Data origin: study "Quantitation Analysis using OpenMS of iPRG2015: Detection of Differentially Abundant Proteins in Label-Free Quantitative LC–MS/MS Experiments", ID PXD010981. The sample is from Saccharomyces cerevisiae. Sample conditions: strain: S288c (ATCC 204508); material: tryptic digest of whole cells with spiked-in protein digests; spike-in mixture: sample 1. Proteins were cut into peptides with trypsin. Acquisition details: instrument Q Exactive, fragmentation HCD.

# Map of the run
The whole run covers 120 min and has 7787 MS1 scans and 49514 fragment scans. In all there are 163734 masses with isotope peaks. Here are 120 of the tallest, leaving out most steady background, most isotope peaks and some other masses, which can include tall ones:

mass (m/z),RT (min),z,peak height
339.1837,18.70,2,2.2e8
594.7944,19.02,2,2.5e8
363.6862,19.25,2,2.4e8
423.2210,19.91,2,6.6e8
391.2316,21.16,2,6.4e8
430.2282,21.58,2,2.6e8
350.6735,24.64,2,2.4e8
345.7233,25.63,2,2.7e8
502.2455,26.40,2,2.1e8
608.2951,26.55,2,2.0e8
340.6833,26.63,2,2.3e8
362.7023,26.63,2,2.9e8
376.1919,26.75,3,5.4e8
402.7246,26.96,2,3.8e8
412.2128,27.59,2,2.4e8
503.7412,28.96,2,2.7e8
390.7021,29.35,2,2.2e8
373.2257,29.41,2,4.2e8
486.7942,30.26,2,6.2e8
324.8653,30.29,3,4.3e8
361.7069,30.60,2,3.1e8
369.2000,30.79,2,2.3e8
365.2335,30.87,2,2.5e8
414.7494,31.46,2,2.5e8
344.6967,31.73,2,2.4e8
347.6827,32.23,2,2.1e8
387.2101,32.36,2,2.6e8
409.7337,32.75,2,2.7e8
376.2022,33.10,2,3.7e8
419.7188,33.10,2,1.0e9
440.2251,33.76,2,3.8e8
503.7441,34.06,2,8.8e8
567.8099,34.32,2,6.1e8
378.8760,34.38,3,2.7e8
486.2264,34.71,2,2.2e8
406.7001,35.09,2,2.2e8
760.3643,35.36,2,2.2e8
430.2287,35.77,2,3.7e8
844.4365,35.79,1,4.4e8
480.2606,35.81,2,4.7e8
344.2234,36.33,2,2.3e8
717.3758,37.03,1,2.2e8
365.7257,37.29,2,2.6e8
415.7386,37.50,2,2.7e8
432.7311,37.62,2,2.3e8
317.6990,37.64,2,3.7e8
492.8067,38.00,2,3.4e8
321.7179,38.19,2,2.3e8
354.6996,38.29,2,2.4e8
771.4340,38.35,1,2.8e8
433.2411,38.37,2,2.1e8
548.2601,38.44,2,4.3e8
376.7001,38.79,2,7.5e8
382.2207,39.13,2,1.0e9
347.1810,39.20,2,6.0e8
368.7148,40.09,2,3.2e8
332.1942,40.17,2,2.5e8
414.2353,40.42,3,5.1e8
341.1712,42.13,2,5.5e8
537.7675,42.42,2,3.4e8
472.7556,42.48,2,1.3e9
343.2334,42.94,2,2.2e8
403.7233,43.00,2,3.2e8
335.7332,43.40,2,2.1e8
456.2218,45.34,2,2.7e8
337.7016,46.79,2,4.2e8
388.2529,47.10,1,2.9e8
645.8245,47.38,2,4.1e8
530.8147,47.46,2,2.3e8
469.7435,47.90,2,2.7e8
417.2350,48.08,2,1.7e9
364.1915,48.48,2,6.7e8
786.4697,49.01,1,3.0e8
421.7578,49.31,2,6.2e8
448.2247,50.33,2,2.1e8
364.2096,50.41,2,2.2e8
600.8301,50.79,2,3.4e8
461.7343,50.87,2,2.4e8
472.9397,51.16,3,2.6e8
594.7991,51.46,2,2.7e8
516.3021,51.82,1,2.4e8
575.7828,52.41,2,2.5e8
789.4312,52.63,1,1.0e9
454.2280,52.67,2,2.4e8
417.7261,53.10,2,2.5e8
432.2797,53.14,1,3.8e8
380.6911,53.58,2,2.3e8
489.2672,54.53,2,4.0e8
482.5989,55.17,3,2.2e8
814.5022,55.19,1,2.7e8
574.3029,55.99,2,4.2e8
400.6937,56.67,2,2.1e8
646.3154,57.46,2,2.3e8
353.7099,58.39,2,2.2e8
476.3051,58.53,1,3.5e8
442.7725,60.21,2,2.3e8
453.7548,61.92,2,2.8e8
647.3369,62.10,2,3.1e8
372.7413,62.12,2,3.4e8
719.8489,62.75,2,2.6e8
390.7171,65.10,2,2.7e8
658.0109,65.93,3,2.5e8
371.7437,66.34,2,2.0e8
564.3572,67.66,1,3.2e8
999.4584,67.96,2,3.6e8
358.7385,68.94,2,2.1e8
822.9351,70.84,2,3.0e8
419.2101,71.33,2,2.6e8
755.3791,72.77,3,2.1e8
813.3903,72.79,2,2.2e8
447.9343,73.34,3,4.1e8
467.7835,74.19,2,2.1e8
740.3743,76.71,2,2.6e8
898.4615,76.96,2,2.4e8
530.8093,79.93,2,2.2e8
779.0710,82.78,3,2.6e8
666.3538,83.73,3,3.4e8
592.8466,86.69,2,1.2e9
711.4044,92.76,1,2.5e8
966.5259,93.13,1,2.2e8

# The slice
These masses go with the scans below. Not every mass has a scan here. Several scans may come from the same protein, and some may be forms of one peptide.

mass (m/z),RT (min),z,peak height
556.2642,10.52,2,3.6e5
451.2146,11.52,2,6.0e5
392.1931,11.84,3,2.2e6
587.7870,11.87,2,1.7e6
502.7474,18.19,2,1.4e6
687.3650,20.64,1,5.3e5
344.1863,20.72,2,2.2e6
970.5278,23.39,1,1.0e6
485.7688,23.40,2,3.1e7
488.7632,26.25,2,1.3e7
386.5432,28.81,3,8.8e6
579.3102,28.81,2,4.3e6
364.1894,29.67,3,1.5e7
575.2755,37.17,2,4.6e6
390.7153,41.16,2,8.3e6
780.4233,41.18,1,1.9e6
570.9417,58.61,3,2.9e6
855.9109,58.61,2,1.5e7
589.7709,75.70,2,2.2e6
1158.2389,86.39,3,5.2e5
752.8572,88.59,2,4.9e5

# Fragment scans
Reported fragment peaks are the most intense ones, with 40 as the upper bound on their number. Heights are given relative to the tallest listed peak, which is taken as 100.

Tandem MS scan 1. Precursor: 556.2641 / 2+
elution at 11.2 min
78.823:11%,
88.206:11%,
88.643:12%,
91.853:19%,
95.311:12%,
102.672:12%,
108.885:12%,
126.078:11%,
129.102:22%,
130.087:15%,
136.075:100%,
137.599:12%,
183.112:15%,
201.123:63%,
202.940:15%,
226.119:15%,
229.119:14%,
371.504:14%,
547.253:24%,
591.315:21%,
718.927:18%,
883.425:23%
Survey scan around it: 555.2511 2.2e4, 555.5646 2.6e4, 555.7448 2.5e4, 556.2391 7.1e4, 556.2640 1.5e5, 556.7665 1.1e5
Leading candidate: EVYESNKDK
Confidence in the match: 90%
Fragment annotation: y1-18 (129.102), y1-17 (130.087), imm(Y) (136.075), a2 (201.123), b2 (229.119), p-18^2+ (547.253), y5 (591.315), y7 (883.425)

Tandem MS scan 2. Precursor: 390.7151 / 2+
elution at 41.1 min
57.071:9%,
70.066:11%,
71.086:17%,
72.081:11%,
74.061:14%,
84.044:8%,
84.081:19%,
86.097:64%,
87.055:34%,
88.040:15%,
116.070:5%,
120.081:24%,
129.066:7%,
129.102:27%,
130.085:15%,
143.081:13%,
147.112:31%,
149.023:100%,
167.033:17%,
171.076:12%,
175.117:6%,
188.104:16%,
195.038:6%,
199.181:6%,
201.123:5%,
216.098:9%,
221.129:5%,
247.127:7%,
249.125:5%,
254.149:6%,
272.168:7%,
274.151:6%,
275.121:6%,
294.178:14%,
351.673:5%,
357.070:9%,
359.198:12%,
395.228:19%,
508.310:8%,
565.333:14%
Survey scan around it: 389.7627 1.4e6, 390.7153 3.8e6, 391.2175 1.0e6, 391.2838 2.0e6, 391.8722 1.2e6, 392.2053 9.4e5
Leading candidate: NTGLTFK
Confidence in the match: 99%
Fragment annotation: imm(T) (74.061), imm(K-17) (84.081), imm(L/I) (86.097), a1 (87.055), imm(F) (120.081), y1-18 (129.102), y1-17 (130.085), y1 (147.112), a2 (188.104), b2 (216.098), y2 (294.178), y3 (395.228), y4 (508.310), y5 (565.333)

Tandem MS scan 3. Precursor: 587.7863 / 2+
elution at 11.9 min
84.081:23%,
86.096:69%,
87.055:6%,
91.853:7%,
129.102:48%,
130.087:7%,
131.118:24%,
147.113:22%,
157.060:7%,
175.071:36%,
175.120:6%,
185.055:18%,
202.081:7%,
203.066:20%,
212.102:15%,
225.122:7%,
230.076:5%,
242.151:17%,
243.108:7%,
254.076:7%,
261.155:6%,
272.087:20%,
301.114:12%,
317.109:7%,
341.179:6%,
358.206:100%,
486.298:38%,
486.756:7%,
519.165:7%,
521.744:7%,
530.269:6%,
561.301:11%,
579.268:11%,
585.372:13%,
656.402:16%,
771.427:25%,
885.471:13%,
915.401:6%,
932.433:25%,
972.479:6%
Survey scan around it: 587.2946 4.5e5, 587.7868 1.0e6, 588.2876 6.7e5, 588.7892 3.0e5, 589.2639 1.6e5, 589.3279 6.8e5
Leading candidate: DSSNDAVKPNK
Confidence in the match: 99%
Fragment annotation: imm(K-17) (84.081), imm(N) (87.055), y1-18 (129.102), y1-17 (130.087), y1 (147.113), a2 (175.071), b2-18 (185.055), int. SN (202.081), b2 (203.066), int. PN (212.102), int. ND (230.076), y2 (261.155), b3-18 (272.087), int. NDA (301.114), int. SND (317.109), y3-17 (341.179), y3 (358.206), y4 (486.298), y9^2+ (486.756), b5 (519.165), y10^2+ (530.269), p-17^2+ (579.268), y5 (585.372), y6 (656.402), y7 (771.427), y8 (885.471)

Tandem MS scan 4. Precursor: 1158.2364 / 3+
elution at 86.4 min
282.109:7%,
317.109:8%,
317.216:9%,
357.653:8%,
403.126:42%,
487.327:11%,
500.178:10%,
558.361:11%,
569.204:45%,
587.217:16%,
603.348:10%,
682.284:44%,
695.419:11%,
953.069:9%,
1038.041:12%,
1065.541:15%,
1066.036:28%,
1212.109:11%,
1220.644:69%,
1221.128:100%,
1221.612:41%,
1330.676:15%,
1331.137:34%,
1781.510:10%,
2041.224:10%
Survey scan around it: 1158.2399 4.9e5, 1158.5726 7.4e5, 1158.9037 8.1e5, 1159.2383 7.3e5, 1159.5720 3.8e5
Leading candidate: [Acetyl]-MNDPSLLGYPNVGPQQQQQQQQQQHAGLLGK
Confidence in the match: 90%
Fragment annotation: y3 (317.216), b3 (403.126), y5 (487.327), b4 (500.178), y6 (558.361), b5-18 (569.204), b5 (587.217), b6-18 (682.284), y7 (695.419), y19^2+ (1065.541), y19^2+ isotope (1066.036), y22-17^2+ (1212.109), y22^2+ (1220.644), y24^2+ (1330.676)

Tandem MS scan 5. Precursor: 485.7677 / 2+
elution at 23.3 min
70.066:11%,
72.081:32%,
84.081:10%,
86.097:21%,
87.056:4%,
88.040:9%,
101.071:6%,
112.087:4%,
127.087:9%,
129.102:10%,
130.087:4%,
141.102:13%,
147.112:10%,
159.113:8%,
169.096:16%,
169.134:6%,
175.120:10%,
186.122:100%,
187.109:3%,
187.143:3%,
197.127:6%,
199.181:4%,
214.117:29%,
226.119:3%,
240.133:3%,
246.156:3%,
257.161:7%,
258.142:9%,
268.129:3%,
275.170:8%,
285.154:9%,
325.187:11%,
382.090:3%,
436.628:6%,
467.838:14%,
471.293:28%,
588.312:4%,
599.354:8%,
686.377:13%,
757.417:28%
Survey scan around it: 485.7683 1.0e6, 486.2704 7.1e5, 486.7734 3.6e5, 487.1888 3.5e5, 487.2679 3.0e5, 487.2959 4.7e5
Leading candidate: NVASGAPVQK
Confidence in the match: 99%
Fragment annotation: imm(P) (70.066), imm(V) (72.081), imm(K-17) (84.081), a1 (87.056), imm(Q) (101.071), y1-18 (129.102), y1-17 (130.087), int. AP-28 (141.102), y1 (147.112), int. AP (169.096), int. PV-28 (169.134), a2 (186.122), int. PV (197.127), b2 (214.117), int. GAP (226.119), a3 (257.161), y2-17 (258.142), b3-17 (268.129), y2 (275.170), b3 (285.154), int. PVQ (325.187), y4 (471.293), y6 (599.354), y7 (686.377), y8 (757.417)

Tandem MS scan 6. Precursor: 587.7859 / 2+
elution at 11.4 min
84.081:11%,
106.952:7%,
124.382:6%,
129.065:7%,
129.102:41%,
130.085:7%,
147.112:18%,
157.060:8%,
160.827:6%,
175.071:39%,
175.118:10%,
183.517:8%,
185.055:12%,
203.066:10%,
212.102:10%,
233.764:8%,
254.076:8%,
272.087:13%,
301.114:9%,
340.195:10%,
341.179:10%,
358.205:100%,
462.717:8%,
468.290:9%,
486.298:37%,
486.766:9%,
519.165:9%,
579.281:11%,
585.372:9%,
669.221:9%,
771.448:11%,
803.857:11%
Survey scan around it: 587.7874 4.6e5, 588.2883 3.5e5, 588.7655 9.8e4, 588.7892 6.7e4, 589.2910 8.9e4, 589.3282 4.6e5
The same precursor as scan 3. Recurring here: scan 3's b2, b5, y1, y3, y4, y5 and y9^2+.
Leading candidate: DSSNDAVKPNK
Confidence in the match: 99%
Fragment annotation: imm(K-17) (84.081), y1-18 (129.102), y1-17 (130.085), y1 (147.112), a2 (175.071), b2-18 (185.055), b2 (203.066), int. PN (212.102), b3-18 (272.087), int. NDA (301.114), y3-18 (340.195), y3-17 (341.179), y3 (358.205), y4-18 (468.290), y4 (486.298), y9^2+ (486.766), b5 (519.165), p-17^2+ (579.281), y5 (585.372), y7 (771.448)

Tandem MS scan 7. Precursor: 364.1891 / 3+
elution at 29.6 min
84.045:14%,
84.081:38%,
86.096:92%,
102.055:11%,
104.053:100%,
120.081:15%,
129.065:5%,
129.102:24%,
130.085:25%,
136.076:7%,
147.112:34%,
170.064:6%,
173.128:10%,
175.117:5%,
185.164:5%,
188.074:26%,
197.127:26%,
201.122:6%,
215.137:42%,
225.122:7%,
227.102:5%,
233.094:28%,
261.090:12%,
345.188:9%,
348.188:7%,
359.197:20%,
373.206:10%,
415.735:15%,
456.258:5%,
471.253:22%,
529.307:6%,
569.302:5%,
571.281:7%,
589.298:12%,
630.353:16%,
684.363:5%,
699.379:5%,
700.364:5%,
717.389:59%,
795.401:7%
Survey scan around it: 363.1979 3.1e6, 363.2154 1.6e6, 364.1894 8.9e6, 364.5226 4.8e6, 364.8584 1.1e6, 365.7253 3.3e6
Leading candidate: MELSTRPEK
Confidence in the match: 99%
Fragment annotation: imm(E-18) (84.045), imm(K-17) (84.081), imm(L/I) (86.096), imm(E) (102.055), imm(M) (104.053), y1-18 (129.102), y1-17 (130.085), y1 (147.112), int. LS-28 (173.128), int. LS (201.122), int. PE (227.102), a2 (233.094), b2 (261.090), int. STR (345.188), y6^2+ (359.197), y3 (373.206), y7^2+ (415.735), y8-18^2+ (471.253), y4 (529.307), y5 (630.353), y6-18 (699.379), y6-17 (700.364), y6 (717.389)

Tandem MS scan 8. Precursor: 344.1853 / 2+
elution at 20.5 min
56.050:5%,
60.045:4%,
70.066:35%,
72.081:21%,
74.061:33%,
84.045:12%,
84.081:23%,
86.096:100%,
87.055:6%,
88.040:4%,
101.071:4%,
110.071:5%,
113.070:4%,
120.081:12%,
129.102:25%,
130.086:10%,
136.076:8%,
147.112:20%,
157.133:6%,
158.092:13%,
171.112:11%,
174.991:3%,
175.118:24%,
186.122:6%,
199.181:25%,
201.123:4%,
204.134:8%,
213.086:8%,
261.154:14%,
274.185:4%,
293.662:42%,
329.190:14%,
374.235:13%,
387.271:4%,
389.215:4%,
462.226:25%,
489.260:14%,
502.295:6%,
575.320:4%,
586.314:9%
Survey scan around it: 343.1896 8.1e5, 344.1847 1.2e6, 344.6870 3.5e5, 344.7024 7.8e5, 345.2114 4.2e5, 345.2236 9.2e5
Leading candidate: TPDLGGK
Confidence in the match: 99%
Fragment annotation: imm(P) (70.066), a1 (74.061), imm(K-17) (84.081), imm(L/I) (86.096), imm(D) (88.040), y1-18 (129.102), y1-17 (130.086), y1 (147.112), a2 (171.112), y2-18 (186.122), y2 (204.134), int. PD (213.086), y3 (261.154), y6^2+ (293.662), y4 (374.235), y5 (489.260), y6 (586.314)

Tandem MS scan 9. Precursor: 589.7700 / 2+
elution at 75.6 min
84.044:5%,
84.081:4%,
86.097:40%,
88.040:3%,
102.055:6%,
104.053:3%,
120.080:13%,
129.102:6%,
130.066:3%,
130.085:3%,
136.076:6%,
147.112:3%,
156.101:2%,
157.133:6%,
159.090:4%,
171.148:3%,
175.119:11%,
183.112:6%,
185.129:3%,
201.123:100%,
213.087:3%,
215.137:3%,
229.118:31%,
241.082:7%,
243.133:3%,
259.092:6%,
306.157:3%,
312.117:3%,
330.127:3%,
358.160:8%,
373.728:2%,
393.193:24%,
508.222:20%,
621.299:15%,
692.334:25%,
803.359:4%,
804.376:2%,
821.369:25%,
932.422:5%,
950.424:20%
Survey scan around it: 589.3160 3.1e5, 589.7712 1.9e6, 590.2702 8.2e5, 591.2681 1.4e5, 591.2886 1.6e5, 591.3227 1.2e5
Leading candidate: DLEEALDSMR
Confidence in the match: 99%
Fragment annotation: imm(E-18) (84.044), imm(L/I) (86.097), a1 (88.040), imm(E) (102.055), imm(M) (104.053), int. AL-28 (157.133), y1 (175.119), int. AL (185.129), a2 (201.123), int. LE-28 (215.137), b2 (229.118), int. EE-18 (241.082), int. LE (243.133), int. EE (259.092), y2 (306.157), int. EEA-18 (312.117), int. EEA (330.127), b3 (358.160), y3 (393.193), y4 (508.222), y5 (621.299), y6 (692.334), y7-18 (803.359), y7 (821.369), y8-18 (932.422), y8 (950.424)

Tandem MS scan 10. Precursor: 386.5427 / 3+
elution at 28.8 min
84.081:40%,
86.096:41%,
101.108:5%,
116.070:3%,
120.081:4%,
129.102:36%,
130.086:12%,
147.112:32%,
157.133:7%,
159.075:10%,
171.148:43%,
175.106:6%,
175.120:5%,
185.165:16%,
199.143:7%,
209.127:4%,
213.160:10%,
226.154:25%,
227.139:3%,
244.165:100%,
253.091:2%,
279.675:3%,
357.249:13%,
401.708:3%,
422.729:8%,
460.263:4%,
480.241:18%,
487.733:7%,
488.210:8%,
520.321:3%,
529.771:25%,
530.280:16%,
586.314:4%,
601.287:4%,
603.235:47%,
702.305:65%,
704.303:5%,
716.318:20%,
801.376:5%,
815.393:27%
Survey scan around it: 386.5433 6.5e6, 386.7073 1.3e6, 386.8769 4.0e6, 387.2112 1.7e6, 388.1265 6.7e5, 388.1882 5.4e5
Leading candidate: VVDRESDIPK
Confidence in the match: 99%
Fragment annotation: imm(K-17) (84.081), imm(L/I) (86.096), imm(K) (101.108), y1-18 (129.102), y1-17 (130.086), y1 (147.112), a2 (171.148), b2 (199.143), y2-18 (226.154), y2-17 (227.139), y2 (244.165), y3 (357.249), y7^2+ (422.729), y8^2+ (480.241), int. DRES (488.210), y9^2+ (529.771), b7 (801.376)

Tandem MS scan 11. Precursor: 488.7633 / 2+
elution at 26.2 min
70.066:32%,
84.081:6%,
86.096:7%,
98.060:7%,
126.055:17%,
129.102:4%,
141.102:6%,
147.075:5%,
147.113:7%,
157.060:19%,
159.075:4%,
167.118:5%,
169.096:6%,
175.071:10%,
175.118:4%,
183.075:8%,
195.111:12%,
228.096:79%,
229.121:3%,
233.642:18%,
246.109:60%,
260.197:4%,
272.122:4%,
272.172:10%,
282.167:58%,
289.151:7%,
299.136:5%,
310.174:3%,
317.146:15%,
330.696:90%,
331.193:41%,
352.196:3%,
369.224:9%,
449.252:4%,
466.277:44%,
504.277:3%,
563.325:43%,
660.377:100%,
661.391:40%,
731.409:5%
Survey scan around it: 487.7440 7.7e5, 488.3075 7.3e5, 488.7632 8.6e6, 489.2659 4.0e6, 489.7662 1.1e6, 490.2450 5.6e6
Leading candidate: SSAAPPPPPR
Confidence in the match: 99%
Fragment annotation: imm(P) (70.066), int. AP-28 (141.102), a2 (147.075), b2-18 (157.060), int. SA (159.075), int. PP-28 (167.118), int. AP (169.096), b2 (175.071), y1 (175.118), int. PP (195.111), b3-18 (228.096), b3 (246.109), y2 (272.172), y5^2+ (282.167), a4 (289.151), b4-18 (299.136), b4 (317.146), y6^2+ (330.696), y3-17 (352.196), y3 (369.224), y4-17 (449.252), y4 (466.277), y5 (563.325), y6 (660.377), y7 (731.409)

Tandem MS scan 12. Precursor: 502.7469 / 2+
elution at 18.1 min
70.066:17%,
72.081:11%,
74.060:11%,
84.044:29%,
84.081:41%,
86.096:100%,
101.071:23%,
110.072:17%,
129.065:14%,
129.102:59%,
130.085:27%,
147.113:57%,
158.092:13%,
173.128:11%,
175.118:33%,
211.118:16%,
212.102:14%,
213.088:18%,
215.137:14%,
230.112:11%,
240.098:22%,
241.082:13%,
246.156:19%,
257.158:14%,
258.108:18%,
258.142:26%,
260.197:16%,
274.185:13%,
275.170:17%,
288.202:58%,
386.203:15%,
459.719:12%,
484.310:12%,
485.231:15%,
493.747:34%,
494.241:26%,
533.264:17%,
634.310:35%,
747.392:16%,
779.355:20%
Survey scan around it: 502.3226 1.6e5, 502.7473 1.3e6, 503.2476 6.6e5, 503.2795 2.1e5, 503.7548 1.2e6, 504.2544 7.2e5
Leading candidate: QELTEEQK
Confidence in the match: 99%
Fragment annotation: imm(T) (74.060), imm(E-18) (84.044), imm(K-17) (84.081), imm(L/I) (86.096), a1 (101.071), y1-18 (129.102), y1-17 (130.085), y1 (147.113), int. LT (215.137), a2 (230.112), b2-18 (240.098), b2-17 (241.082), b2 (258.108), y2-17 (258.142), y2 (275.170), y3-18 (386.203), p-18^2+ (493.747), p-17^2+ (494.241), y4 (533.264), y5 (634.310), y6 (747.392)

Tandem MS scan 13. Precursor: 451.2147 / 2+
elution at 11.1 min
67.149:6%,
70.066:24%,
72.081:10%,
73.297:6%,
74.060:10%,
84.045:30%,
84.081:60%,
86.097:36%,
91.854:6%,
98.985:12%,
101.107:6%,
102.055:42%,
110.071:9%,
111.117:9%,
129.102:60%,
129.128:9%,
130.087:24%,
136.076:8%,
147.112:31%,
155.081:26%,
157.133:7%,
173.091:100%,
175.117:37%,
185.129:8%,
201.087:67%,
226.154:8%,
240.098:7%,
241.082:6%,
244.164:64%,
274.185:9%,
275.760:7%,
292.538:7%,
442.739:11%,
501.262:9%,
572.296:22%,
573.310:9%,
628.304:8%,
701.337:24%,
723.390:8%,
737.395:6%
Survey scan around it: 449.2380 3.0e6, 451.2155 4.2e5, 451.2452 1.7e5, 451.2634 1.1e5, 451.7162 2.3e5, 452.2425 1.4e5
Leading candidate: AEEAEQPK
Confidence in the match: 99%
Fragment annotation: imm(P) (70.066), imm(E-18) (84.045), imm(K-17) (84.081), imm(K) (101.107), imm(E) (102.055), y1-18 (129.102), y1-17 (130.087), y1 (147.112), a2 (173.091), b2 (201.087), y2-18 (226.154), y2 (244.164), y4 (501.262), y5 (572.296), y6 (701.337)

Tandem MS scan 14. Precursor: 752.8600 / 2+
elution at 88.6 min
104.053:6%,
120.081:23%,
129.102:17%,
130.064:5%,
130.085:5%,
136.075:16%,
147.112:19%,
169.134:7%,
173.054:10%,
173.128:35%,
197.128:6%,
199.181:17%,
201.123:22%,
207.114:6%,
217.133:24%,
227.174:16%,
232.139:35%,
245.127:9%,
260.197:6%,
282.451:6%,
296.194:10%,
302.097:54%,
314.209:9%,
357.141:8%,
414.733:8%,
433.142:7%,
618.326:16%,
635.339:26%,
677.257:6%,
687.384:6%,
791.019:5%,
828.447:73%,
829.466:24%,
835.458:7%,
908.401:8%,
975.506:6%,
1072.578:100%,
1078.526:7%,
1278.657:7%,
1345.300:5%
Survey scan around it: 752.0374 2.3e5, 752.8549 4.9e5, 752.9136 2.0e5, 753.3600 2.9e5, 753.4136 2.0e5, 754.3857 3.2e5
Leading candidate: N[Deamidated]GEMPFPITVADGR
Confidence in the match: 75%
Fragment annotation: imm(M) (104.053), imm(F) (120.081), b2 (173.054), int. TV-28 (173.128), int. TV (201.123), int. PF-28 (217.133), y2 (232.139), int. PF (245.127), b3 (302.097), y8^2+ (414.733), b4 (433.142), y6 (618.326), b6 (677.257), y8 (828.447), y10 (1072.578)

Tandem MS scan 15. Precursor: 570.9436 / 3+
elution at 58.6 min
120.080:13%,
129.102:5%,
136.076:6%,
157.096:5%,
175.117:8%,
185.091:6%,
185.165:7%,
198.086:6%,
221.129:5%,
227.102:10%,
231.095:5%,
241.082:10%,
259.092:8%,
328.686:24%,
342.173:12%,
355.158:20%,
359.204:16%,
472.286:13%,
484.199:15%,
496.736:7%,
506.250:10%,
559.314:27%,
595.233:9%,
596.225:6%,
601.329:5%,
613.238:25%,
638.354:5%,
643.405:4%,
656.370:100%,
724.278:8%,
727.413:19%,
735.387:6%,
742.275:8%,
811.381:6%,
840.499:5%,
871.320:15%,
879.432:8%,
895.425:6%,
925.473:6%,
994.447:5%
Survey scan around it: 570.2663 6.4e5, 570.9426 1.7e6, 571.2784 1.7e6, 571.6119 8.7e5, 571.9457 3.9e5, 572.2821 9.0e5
Leading candidate: EEPEQEEIAPSLPSR
Confidence in the match: 99%
Fragment annotation: int. PS-28 (157.096), y1 (175.117), int. PS (185.091), int. EP (227.102), a2 (231.095), b2-18 (241.082), b2 (259.092), y6^2+ (328.686), y3-17 (342.173), int. PEQ (355.158), y3 (359.204), y4 (472.286), int. EPEQ (484.199), y5 (559.314), b5-18 (595.233), b5-17 (596.225), b5 (613.238), y6-18 (638.354), y6 (656.370), b6-18 (724.278), y7 (727.413), b6 (742.275), y8 (840.499), b7 (871.320)

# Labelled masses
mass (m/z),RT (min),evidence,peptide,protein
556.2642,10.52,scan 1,EVYESNKDK,LYS12
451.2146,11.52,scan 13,AEEAEQPK,ABP1
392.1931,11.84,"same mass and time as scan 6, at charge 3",DSSNDAVKPNK,THS1
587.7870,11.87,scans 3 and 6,DSSNDAVKPNK,THS1
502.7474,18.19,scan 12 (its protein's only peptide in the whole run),QELTEEQK,FTR1 (rests on one peptide)
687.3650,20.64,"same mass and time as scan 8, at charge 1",TPDLGGK,LYS12
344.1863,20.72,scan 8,TPDLGGK,LYS12
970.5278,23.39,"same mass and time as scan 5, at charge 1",NVASGAPVQK,ABP1
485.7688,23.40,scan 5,NVASGAPVQK,ABP1
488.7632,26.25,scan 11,SSAAPPPPPR,ABP1
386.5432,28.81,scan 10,VVDRESDIPK,PRE4
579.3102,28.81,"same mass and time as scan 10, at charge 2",VVDRESDIPK,PRE4
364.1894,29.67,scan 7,MELSTRPEK,THS1
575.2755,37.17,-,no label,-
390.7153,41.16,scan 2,NTGLTFK,PRE4
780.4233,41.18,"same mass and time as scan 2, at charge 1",NTGLTFK,PRE4
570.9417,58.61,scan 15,EEPEQEEIAPSLPSR,ABP1
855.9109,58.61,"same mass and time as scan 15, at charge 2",EEPEQEEIAPSLPSR,ABP1
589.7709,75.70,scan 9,DLEEALDSMR,CHA1
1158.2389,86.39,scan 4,[Acetyl]-MNDPSLLGYPNVGPQQQQQQQQQQHAGLLGK,CCR4
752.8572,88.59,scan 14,N[Deamidated]GEMPFPITVADGR (uncertain),"PLB1, if the peptide is right"

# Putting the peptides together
- Scans 1 and 8: 2 peptides of Homoisocitrate dehydrogenase, mitochondrial (LYS12, P40495). These scans cover residues 223-231 and 351-357 of its 371 residues.
- Scans 2 and 10: 2 peptides of Proteasome subunit beta type-7 (PRE4, P30657). These scans cover residues 191-200 and 236-242 of its 266 residues.
- Scans 3, 6 and 7: 2 peptides of Threonine--tRNA ligase, cytoplasmic (THS1, P04801). These scans cover residues 19-29 and 503-511 of its 734 residues.
- Scans 5, 11, 13 and 15: 4 peptides of Actin-binding protein (ABP1, P15891). These scans cover residues 402-409, 455-479 and 514-523 of its 592 residues.